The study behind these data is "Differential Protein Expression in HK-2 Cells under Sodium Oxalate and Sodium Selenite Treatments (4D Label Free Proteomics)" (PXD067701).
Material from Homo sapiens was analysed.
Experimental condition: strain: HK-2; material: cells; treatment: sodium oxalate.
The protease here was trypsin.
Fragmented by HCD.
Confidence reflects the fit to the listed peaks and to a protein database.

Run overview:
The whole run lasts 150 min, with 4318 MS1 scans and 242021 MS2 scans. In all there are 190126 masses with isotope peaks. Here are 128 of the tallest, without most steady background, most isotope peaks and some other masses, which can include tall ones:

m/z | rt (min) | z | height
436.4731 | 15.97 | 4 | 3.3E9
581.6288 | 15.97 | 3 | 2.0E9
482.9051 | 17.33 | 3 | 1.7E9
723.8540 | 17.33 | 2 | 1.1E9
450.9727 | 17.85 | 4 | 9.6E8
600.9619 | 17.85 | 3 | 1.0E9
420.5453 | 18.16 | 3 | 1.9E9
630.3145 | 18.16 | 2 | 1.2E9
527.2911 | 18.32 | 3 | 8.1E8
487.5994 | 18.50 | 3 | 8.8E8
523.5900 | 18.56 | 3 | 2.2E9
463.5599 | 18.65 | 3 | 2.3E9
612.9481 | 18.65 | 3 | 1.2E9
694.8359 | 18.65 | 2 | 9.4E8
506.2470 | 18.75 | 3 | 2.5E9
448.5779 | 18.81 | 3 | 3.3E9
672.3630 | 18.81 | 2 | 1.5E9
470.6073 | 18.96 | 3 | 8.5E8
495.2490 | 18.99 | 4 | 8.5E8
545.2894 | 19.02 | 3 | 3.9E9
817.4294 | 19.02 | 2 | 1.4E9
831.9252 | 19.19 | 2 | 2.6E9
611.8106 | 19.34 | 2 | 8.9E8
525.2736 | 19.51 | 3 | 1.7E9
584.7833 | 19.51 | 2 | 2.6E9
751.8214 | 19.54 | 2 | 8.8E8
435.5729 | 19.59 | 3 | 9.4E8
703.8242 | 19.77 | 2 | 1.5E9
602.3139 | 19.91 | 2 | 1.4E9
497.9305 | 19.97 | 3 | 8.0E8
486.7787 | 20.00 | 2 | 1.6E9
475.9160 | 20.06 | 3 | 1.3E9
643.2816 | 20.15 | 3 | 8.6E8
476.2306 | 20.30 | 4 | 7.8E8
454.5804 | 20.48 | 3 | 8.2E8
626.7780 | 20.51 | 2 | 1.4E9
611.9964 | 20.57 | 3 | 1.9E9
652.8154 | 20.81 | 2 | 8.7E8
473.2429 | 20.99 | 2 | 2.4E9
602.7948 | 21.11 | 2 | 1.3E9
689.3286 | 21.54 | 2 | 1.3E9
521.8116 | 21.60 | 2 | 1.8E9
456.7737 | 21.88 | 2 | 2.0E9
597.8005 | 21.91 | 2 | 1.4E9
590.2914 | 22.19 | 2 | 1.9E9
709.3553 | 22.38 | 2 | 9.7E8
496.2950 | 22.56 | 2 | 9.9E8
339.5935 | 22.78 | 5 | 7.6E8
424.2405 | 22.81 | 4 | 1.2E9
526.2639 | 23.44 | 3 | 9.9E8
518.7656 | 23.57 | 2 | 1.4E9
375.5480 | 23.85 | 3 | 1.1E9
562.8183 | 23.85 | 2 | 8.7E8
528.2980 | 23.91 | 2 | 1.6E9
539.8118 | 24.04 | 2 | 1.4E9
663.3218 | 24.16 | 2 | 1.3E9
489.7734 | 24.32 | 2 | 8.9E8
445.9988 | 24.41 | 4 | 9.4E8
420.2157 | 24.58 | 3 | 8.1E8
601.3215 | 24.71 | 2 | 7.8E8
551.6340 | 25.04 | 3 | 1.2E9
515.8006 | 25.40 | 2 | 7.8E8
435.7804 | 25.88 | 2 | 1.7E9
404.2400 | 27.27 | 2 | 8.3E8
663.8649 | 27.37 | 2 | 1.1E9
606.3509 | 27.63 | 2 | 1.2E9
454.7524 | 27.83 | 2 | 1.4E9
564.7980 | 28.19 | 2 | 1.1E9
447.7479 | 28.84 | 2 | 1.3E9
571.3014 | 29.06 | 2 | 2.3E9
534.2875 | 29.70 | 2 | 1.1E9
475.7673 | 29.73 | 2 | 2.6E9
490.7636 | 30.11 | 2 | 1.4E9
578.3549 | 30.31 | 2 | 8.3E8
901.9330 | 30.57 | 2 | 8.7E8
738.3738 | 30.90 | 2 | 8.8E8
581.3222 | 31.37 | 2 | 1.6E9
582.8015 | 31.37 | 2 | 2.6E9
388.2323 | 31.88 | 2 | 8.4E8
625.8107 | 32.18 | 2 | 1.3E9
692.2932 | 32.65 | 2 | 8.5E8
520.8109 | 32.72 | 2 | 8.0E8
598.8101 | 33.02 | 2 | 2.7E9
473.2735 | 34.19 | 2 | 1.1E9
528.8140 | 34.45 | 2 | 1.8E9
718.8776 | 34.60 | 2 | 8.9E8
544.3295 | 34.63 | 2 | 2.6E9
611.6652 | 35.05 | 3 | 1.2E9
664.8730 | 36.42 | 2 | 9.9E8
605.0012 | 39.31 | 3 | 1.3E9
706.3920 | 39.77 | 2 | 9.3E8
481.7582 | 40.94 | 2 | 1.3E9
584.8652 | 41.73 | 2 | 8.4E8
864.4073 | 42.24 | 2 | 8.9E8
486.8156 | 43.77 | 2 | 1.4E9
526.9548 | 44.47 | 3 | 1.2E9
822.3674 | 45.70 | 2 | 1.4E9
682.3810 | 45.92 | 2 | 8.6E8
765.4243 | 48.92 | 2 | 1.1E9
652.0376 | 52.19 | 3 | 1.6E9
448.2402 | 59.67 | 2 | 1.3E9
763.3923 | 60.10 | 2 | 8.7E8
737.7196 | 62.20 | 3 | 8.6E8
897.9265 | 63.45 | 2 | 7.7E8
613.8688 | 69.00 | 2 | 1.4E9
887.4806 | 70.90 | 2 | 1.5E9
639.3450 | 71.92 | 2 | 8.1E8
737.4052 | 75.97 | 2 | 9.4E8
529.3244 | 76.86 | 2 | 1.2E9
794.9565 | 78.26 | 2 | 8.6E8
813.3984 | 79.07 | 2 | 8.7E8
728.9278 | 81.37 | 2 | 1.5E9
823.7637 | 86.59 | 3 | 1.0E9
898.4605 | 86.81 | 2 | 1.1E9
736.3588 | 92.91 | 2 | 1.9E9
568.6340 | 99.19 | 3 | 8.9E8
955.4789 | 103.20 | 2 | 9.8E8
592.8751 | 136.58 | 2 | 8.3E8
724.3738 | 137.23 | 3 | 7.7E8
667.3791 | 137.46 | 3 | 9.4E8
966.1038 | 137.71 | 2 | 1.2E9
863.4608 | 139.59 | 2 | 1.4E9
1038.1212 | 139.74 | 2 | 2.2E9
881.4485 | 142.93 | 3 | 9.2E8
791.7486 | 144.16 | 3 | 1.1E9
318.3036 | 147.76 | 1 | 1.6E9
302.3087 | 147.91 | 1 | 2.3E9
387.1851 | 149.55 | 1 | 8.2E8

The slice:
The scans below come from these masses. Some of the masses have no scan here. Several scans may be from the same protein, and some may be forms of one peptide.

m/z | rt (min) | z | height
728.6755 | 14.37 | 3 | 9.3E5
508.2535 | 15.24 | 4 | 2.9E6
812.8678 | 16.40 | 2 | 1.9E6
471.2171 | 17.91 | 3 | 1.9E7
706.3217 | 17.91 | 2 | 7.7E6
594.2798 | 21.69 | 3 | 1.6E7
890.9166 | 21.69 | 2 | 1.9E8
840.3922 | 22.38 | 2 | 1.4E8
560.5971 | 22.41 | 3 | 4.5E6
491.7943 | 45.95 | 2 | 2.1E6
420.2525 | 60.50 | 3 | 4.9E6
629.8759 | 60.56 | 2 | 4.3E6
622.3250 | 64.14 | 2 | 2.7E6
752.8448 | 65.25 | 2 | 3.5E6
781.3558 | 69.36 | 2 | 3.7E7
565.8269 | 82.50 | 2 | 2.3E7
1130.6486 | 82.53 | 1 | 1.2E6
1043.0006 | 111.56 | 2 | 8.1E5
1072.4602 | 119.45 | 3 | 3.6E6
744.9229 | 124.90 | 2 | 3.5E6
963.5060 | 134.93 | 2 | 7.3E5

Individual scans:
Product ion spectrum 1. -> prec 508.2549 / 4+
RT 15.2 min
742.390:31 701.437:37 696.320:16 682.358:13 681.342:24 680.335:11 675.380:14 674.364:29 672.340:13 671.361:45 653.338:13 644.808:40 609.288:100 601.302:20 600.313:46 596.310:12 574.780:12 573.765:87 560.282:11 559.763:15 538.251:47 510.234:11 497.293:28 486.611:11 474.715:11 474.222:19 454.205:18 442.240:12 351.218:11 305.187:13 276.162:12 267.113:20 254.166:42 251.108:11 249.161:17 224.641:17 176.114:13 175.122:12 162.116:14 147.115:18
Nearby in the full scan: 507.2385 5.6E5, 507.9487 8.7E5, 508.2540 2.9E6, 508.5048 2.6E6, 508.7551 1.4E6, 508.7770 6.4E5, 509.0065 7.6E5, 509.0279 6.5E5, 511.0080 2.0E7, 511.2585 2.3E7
Fragment ions: 147.115 is y1 +K, 305.187 is y3 +SA, 442.240 is y4 +H, 600.313 is y6 +GT, 671.361 is y7 +A, 742.390 is y8 +A, 267.113 is b2 +HE, 696.320 is b6, 474.222 is b8++ +HN, 538.251 is b10++ +AG, 573.765 is b11++ +A, 609.288 is b12++ +A, 644.808 is b13++ +A, 680.335 is b14++ +A, 653.338 is y7-H2O
Candidate sequences:
  HELNMAHNAGAAAAAGTHSAK (confidence 0.99)
From: AT-rich interactive domain-containing protein 1B (ARID1B, Q8NFD5)

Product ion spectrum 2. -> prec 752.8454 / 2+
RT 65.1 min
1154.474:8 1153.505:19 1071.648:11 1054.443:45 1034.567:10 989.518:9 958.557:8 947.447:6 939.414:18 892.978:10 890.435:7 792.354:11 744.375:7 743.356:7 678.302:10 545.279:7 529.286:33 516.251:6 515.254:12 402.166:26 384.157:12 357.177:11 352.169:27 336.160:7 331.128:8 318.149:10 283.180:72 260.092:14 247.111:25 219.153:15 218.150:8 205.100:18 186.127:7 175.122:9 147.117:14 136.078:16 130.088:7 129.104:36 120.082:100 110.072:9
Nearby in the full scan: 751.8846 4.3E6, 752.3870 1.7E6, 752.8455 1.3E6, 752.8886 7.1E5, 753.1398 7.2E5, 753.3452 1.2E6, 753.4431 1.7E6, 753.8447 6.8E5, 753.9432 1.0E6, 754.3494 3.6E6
Fragment ions: 147.117 is y1 +K, 218.150 is y2 +A, 678.302 is y6, 792.354 is y7 +N, 939.414 is y8 +F, 1054.443 is y9 +D, 1153.505 is y10 +V, 205.100 is b2 +FG, 352.169 is b3 +F, 129.104 is y1-H2O, 130.088 is y1-NH3, 331.128 is int(NSE), 120.082 is imm(F)
Candidate sequences:
  FGFVDFNSEEDAK (confidence 0.99)
From: Nucleolin (NCL, P19338)

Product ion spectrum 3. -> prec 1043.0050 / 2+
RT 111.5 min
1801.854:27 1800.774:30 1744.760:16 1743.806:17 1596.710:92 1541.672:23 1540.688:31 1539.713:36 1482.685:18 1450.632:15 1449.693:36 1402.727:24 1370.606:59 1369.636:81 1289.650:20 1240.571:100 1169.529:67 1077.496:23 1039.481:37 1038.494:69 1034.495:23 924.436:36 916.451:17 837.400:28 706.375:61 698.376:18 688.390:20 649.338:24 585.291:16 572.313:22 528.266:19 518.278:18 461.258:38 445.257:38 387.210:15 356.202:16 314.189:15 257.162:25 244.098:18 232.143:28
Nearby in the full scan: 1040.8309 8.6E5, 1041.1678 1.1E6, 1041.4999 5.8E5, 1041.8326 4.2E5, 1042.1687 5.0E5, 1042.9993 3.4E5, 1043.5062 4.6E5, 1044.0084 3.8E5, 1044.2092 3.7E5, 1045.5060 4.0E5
Fragment ions: 232.143 is y2 +GR, 445.257 is y5 +GGV, 649.338 is y7 +GF, 706.375 is y8 +G, 837.400 is y9 +M, 924.436 is y10 +S, 1038.494 is y11 +N, 1169.529 is y12 +M, 1240.571 is y13 +A, 1482.685 is y15 +LE, 1539.713 is y16 +G, 1596.710 is y17 +G, 1743.806 is y18 +F, 916.451 is b11, 314.189 is y3-NH3, 528.266 is b7-H2O, 585.291 is b8-H2O, 698.376 is b9-H2O, 1034.495 is prec-NH3++
Candidate sequences:
  GGGIGFGGLEAMNSMGGFGGVGR (confidence 0.99)
From: Myelin expression factor 2 (MYEF2, Q9P2K5)

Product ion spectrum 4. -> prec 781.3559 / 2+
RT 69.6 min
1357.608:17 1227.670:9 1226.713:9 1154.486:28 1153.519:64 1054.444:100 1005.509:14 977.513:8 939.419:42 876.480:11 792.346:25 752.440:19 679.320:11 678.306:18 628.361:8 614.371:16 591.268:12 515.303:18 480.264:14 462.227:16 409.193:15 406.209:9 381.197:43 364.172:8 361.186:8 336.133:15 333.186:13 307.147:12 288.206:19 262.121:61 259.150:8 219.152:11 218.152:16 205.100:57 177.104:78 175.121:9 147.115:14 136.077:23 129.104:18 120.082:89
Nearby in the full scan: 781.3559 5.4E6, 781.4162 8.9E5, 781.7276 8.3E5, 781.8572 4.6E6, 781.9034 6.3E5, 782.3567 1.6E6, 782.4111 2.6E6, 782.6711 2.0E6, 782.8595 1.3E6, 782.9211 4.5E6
Compared with scan 2, this peptide measures about 57.02 Da heavier. Shared peaks include that scan's y1, y2, y6, y7, y8, y9 and y10. Shifted by that mass: that scan's b2 to 262.121 (b3 here), b3 to 409.193 (b4 here).
Fragment ions: 147.115 is y1 +K, 218.152 is y2 +A, 333.186 is y3 +D, 462.227 is y4 +E, 591.268 is y5 +E, 678.306 is y6 +S, 792.346 is y7 +N, 939.419 is y8 +F, 1054.444 is y9 +D, 1153.519 is y10 +V, 1357.608 is y12 +GF, 205.100 is b2 +GF, 262.121 is b3 +G, 409.193 is b4 +F, 129.104 is y1-H2O, 177.104 is a2, 381.197 is a4, 120.082 is imm(F)
Candidate sequences:
  GFGFVDFNSEEDAK (confidence 0.99)
From: Nucleolin (NCL, P19338)

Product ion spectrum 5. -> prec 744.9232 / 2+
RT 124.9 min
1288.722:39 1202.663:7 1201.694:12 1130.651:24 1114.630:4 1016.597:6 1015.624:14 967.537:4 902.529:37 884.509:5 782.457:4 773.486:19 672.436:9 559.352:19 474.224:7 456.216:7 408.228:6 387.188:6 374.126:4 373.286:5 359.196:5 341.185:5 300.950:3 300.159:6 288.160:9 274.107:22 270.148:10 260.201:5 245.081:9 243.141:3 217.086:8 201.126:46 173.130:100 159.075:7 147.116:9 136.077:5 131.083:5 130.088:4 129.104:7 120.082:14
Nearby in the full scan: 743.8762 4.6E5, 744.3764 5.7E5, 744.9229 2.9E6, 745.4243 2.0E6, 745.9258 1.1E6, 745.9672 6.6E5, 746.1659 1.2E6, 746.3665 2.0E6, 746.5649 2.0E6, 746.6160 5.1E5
Fragment ions: 147.116 is y1 +K, 260.201 is y2 +L, 373.286 is y3 +I, 559.352 is y5 +GE, 672.436 is y6 +I, 773.486 is y7 +T, 902.529 is y8 +E, 1015.624 is y9 +I, 1130.651 is y10 +D, 1201.694 is y11 +A, 1288.722 is y12 +S, 201.126 is b2 +SI, 288.160 is b3 +S, 359.196 is b4 +A, 474.224 is b5 +D, 129.104 is y1-H2O, 130.088 is y1-NH3, 884.509 is y8-H2O, 270.148 is b3-H2O, 341.185 is b4-H2O, 456.216 is b5-H2O, 173.130 is a2, 274.107 is int(SAD), 300.159 is int(ADI)
Candidate sequences:
  SISADIETIGEILK (confidence 0.99)
From: Heterogeneous nuclear ribonucleoprotein K (HNRNPK, P61978)

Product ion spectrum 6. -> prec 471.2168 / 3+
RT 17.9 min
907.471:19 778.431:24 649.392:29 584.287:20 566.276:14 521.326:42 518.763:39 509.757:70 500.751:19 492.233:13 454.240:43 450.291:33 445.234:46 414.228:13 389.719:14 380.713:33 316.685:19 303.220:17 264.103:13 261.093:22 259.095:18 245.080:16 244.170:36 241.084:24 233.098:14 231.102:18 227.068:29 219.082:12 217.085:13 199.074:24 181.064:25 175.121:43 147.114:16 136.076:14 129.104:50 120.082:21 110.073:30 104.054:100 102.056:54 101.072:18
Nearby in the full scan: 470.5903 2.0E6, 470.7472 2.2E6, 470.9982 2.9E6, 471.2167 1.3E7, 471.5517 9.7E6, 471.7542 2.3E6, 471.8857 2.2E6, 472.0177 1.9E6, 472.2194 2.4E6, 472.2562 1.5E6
Fragment ions: 175.121 is y1 +R, 303.220 is y2 +K, 450.291 is y3 +F, 521.326 is y4 +A, 649.392 is y5 +Q, 778.431 is y6 +E, 389.719 is y6++, 907.471 is y7 +E, 454.240 is y7++, 518.763 is y8++ +E, 584.287 is y9++ +M, 245.080 is b2 +ED, 316.685 is y5-NH3++, 380.713 is y6-H2O++, 445.234 is y7-H2O++, 509.757 is y8-H2O++, 227.068 is b2-H2O, 102.056 is a1, 217.085 is a2, 231.102 is int(EE-CO), 233.098 is int(ME-CO), 241.084 is int(EE-H2O), 259.095 is int(EE), 261.093 is int(ME), 101.072 is imm(Q), 104.054 is imm(M), 120.082 is imm(F)
Candidate sequences:
  EDMEEEQAFKR (confidence 0.99)
From: Heterogeneous nuclear ribonucleoprotein K (HNRNPK, P61978)

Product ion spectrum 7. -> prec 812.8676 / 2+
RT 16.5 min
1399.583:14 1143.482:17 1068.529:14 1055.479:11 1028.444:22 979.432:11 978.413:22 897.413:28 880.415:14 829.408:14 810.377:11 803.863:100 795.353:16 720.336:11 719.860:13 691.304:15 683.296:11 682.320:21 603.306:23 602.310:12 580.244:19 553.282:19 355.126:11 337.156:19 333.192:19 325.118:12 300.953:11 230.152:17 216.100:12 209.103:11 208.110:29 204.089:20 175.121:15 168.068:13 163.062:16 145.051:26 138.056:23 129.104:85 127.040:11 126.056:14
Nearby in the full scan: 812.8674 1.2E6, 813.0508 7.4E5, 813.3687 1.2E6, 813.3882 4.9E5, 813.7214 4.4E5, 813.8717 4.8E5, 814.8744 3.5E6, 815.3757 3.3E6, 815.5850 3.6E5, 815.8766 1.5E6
Fragment ions: 175.121 is y1 +R, 333.192 is y3 +GT, 553.282 is y5 +GY, 682.320 is y6 +E, 810.377 is y7 +Q, 897.413 is y8 +S, 1028.444 is y9 +M, 1143.482 is y10 +D, 1399.583 is y12 +QQ, 691.304 is y12-H2O++, 208.110 is b2-H2O, 337.156 is b3-NH3, 580.244 is b5-NH3, 803.863 is prec-H2O++, 216.100 is int(SQ)
Candidate sequences:
  QPQQDMSQEGYGTR (confidence 0.99)
From: AT-rich interactive domain-containing protein 1B (ARID1B, Q8NFD5)

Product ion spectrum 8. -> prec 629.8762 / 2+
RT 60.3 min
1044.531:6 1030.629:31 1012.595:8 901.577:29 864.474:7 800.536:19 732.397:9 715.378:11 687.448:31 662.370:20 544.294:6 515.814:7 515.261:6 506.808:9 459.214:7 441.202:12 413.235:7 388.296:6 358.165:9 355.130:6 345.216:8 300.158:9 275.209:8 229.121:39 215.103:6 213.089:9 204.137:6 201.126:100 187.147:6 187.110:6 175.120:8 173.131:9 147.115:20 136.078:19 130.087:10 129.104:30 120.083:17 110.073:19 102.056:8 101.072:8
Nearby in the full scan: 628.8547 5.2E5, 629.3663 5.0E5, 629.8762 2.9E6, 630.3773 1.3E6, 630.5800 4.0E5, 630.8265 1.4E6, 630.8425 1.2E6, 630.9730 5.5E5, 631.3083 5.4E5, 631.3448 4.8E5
Fragment ions: 147.115 is y1 +K, 275.209 is y2 +K, 388.296 is y3 +L, 687.448 is y6 +GEI, 800.536 is y7 +I, 901.577 is y8 +T, 1030.629 is y9 +E, 515.814 is y9++, 229.121 is b2 +DI, 358.165 is b3 +E, 459.214 is b4 +T, 129.104 is y1-H2O, 130.087 is y1-NH3, 506.808 is y9-H2O++, 441.202 is b4-H2O, 201.126 is a2, 300.158 is int(IGE), 102.056 is imm(E)
Candidate sequences:
  DIETIGEILKK (confidence 0.99)
From: Heterogeneous nuclear ribonucleoprotein K (HNRNPK, P61978)

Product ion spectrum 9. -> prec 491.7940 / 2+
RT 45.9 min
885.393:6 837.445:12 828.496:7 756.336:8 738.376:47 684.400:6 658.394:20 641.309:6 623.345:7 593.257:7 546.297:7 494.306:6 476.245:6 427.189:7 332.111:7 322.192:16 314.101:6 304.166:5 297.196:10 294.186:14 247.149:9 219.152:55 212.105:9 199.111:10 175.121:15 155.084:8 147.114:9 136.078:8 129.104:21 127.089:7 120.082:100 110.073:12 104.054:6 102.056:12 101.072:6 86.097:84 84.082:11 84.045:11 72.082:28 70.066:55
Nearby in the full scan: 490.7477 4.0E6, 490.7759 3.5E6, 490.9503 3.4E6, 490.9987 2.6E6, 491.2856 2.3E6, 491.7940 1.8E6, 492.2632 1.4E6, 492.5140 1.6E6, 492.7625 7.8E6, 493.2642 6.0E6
Fragment ions: 175.121 is y1 +R, 304.166 is y2 +E, 658.394 is y6, 828.496 is y8 +GI, 155.084 is b2 +GP, 212.105 is b3 +G, 127.089 is a2, 70.066 is imm(P), 84.045 is imm(E-H2O), 86.097 is imm(L/I), 102.056 is imm(E)
Candidate sequences:
  GPGIGAILER (confidence 0.70)
From: Myelin expression factor 2 (MYEF2, Q9P2K5), if the peptide is right

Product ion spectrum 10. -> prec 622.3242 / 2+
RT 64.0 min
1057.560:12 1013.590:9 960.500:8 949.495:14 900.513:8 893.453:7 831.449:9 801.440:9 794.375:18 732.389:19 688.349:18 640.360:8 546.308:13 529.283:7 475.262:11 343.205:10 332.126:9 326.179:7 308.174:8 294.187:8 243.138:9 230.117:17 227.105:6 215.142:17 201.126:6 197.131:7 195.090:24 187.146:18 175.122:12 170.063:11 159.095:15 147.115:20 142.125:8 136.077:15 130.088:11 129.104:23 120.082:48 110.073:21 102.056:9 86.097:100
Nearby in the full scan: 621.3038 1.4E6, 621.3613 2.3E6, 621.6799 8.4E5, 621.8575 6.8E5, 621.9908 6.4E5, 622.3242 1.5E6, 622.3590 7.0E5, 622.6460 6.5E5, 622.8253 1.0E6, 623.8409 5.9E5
Fragment ions: 175.122 is y1 +R, 475.262 is y5, 546.308 is y6 +A, 732.389 is y7 +W, 831.449 is y8 +V, 960.500 is y9 +E, 1057.560 is y10 +P, 529.283 is y10++, 159.095 is a1, 102.056 is imm(E)
Candidate sequences:
  WPEVWAGSVGR (confidence 0.99)
From: Transport and Golgi organization protein 1 homolog (MIA3, Q5JRA6)

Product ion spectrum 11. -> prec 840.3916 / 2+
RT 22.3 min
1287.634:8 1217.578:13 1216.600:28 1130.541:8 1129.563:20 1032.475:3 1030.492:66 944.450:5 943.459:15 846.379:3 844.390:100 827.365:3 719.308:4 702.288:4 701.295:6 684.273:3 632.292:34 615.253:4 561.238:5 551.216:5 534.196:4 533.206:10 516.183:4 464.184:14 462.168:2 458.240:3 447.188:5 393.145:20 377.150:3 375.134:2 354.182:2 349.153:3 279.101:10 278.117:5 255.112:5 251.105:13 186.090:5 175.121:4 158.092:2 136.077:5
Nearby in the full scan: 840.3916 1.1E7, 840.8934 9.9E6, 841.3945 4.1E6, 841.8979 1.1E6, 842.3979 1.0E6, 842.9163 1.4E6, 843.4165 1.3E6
Fragment ions: 175.121 is y1 +R, 458.240 is y4 +GPE, 844.390 is y8, 943.459 is y9 +V, 1030.492 is y10 +S, 1129.563 is y11 +V, 1216.600 is y12 +S, 1287.634 is y13 +A, 279.101 is b2 +DY, 393.145 is b3 +N, 464.184 is b4 +A, 551.216 is b5 +S, 158.092 is y1-NH3, 827.365 is y8-NH3, 375.134 is b3-H2O, 533.206 is b5-H2O, 719.308 is b7-H2O, 251.105 is a2, 186.090 is int(NA), 278.117 is int(YN), 349.153 is int(YNA), 136.077 is imm(Y)
Candidate sequences:
  DYNASVSVPDSSGPER (confidence 0.99)
From: Heterogeneous nuclear ribonucleoprotein K (HNRNPK, P61978)

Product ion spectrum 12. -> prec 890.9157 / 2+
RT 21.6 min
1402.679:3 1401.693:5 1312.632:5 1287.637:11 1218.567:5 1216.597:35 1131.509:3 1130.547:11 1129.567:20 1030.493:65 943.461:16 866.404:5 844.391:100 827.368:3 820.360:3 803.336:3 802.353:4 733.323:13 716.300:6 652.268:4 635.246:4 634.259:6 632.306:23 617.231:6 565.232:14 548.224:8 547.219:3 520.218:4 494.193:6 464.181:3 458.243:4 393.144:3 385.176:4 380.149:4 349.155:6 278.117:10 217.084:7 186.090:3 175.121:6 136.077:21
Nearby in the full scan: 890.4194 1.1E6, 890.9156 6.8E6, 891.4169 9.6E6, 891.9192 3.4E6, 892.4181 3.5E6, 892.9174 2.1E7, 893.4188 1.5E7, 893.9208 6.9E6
Compared with scan 11, the neutral mass is about 101.05 Da heavier. Recurring here: that scan's y1, y4, y8, y9, y10, y11, y12 and y13. Moved by the same mass: that scan's b2 to 380.149 (b3 here), b3 to 494.193 (b4 here), b4 to 565.232 (b5 here), b5 to 652.268 (b6 here).
Fragment ions: 175.121 is y1 +R, 458.243 is y4 +GPE, 632.306 is y6 +SS, 844.391 is y8 +PD, 943.461 is y9 +V, 1030.493 is y10 +S, 1129.567 is y11 +V, 1216.597 is y12 +S, 1287.637 is y13 +A, 1401.693 is y14 +N, 217.084 is b2 +TD, 380.149 is b3 +Y, 494.193 is b4 +N, 565.232 is b5 +A, 652.268 is b6 +S, 827.368 is y8-NH3, 547.219 is b5-H2O, 634.259 is b6-H2O, 635.246 is b6-NH3, 733.323 is b7-H2O, 820.360 is b8-H2O, 1131.509 is b11-H2O, 186.090 is int(NA), 278.117 is int(YN), 349.155 is int(YNA), 393.144 is int(DYN), 464.181 is int(DYNA), 136.077 is imm(Y)
Candidate sequences:
  TDYNASVSVPDSSGPER (confidence 0.99)
From: Heterogeneous nuclear ribonucleoprotein K (HNRNPK, P61978)

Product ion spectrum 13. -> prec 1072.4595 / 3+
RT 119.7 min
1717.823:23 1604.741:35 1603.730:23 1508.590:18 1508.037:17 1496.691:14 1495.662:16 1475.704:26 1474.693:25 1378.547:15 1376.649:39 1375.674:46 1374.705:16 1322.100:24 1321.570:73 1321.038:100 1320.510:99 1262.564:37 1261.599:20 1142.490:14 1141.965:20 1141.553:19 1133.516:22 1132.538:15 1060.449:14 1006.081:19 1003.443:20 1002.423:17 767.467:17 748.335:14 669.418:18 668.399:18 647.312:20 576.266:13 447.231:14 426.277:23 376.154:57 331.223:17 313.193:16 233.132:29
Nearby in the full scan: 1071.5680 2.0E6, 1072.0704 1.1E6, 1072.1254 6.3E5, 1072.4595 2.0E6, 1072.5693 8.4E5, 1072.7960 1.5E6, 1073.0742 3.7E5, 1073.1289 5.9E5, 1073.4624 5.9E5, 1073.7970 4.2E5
Fragment ions: 331.223 is y2 +RR, 1495.662 is y12, 748.335 is y12++, 1002.423 is y16++, 1321.038 is y21++, 1378.547 is y22++ +D, 1508.590 is y24++ +PY, 1006.081 is y24+++
Candidate sequences:
  AQPYDPN[Deamidated]FYDETYDYGGFTMMFDDRR (confidence 0.35)
From: Heterogeneous nuclear ribonucleoprotein K (HNRNPK, P61978), if the peptide is right

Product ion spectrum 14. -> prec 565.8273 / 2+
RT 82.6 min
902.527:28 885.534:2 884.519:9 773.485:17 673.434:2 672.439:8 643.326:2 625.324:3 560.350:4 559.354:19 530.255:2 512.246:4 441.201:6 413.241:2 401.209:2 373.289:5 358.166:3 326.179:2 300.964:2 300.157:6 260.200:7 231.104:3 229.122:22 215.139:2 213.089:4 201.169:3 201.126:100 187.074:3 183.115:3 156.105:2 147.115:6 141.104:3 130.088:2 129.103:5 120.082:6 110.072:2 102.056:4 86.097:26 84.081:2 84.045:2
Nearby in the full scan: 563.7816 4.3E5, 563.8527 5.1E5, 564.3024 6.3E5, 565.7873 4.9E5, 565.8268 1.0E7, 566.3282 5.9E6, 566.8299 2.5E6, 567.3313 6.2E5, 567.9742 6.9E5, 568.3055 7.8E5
Relative to scan 8, this peptide measures about 128.10 Da lighter. Shared peaks include scan 8's b2, b3 and y1. Shifted by that mass: that scan's y3 to 260.200 (y2 here), y6 to 559.354 (y5 here), y7 to 672.439 (y6 here), y8 to 773.485 (y7 here), y9 to 902.527 (y8 here).
Fragment ions: 147.115 is y1 +K, 260.200 is y2 +L, 373.289 is y3 +I, 559.354 is y5 +GE, 672.439 is y6 +I, 773.485 is y7 +T, 902.527 is y8 +E, 229.122 is b2 +DI, 358.166 is b3 +E, 129.103 is y1-H2O, 130.088 is y1-NH3, 884.519 is y8-H2O, 441.201 is b4-H2O, 201.126 is a2, 187.074 is int(GE), 300.157 is int(IGE), 401.209 is int(ETIG), 84.045 is imm(E-H2O), 84.081 is imm(K-NH3), 86.097 is imm(L/I), 102.056 is imm(E)
Candidate sequences:
  DIETIGEILK (confidence 0.99)
From: Heterogeneous nuclear ribonucleoprotein K (HNRNPK, P61978)

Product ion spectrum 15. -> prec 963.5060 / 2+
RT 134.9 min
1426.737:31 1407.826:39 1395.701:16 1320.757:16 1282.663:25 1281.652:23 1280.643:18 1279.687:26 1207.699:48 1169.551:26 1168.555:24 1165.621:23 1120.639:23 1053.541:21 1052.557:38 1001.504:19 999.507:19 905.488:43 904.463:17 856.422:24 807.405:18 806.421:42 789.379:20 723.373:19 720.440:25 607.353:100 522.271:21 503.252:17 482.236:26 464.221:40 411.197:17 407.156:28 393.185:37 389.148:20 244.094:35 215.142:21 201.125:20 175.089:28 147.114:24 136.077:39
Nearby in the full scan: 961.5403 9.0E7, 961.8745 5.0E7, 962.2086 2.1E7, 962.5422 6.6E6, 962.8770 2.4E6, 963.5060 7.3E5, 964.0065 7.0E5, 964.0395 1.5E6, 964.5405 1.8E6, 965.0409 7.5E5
Fragment ions: 147.114 is y1 +K, 522.271 is y4 +NFN, 806.421 is y7 +GNL, 905.488 is y8 +V, 1052.557 is y9 +F, 1279.687 is y11 +NL, 856.422 is b8-H2O
Candidate sequences:
  EPTTAFNLFVGNLNFNK (confidence 0.99)
From: Nucleolin (NCL, P19338)

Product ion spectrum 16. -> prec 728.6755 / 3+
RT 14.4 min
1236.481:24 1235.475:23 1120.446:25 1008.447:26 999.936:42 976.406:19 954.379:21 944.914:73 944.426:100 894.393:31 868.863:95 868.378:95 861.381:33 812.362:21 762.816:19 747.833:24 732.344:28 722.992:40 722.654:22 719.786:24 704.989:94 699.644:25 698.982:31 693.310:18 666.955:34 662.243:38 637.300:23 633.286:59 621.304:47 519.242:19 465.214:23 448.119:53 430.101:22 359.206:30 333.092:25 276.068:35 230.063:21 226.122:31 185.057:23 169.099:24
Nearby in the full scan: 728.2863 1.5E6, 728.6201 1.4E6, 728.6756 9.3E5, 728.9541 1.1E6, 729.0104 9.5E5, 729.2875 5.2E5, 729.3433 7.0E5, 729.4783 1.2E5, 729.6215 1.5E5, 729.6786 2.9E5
Fragment ions: 465.214 is y4, 621.304 is y6 +GV, 747.833 is y13++, 812.362 is y14++ +E, 944.426 is y16++ +TY, 1008.447 is y17++ +Q, 704.989 is y18+++ +P, 169.099 is b2 +AP, 999.936 is y17-NH3++, 722.654 is prec-H2O+++, 722.992 is prec-NH3+++
Candidate sequences:
  APQTYEKEEDEDKGVAC[Carbamidomethyl]SK (confidence 0.90)
From: AT-rich interactive domain-containing protein 1B (ARID1B, Q8NFD5)

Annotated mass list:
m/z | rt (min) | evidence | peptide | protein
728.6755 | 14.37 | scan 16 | APQTYEKEEDEDKGVAC[Carbamidomethyl]SK | ARID1B
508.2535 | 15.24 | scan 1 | HELNMAHNAGAAAAAGTHSAK | ARID1B
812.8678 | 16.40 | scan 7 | QPQQDMSQEGYGTR | ARID1B
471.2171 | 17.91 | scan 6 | EDMEEEQAFKR | HNRNPK
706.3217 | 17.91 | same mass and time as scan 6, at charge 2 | EDMEEEQAFKR | HNRNPK
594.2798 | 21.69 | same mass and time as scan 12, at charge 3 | TDYNASVSVPDSSGPER | HNRNPK
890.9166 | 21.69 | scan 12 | TDYNASVSVPDSSGPER | HNRNPK
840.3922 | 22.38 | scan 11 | DYNASVSVPDSSGPER | HNRNPK
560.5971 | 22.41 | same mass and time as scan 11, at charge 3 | DYNASVSVPDSSGPER | HNRNPK
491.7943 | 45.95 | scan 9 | GPGIGAILER (uncertain) | MYEF2, if the peptide is right
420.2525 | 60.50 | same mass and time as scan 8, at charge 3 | DIETIGEILKK | HNRNPK
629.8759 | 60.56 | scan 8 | DIETIGEILKK | HNRNPK
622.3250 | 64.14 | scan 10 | WPEVWAGSVGR | MIA3
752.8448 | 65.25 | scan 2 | FGFVDFNSEEDAK | NCL
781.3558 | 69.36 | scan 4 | GFGFVDFNSEEDAK | NCL
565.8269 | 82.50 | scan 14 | DIETIGEILK | HNRNPK
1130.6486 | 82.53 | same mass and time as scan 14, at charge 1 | DIETIGEILK | HNRNPK
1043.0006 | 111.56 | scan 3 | GGGIGFGGLEAMNSMGGFGGVGR | MYEF2
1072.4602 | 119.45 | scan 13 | AQPYDPN[Deamidated]FYDETYDYGGFTMMFDDRR (only a guess) | HNRNPK, if the peptide is right
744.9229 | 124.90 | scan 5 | SISADIETIGEILK | HNRNPK
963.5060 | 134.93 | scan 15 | EPTTAFNLFVGNLNFNK | NCL

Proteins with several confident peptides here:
- Scans 1, 7 and 16: 3 peptides of AT-rich interactive domain-containing protein 1B (ARID1B, Q8NFD5). These scans cover residues 80-100, 709-722 and 2061-2079 of its 2319 residues.
- Scans 2, 4 and 15: 3 peptides of Nucleolin (NCL, P19338). These scans cover residues 302-318 and 611-624 of its 710 residues.
- Scans 5, 6, 8, 11, 12 and 14: 6 peptides of Heterogeneous nuclear ribonucleoprotein K (HNRNPK, P61978). These scans cover residues 25-35, 70-86 and 89-103 of its 463 residues. Scan 13 may belong here too.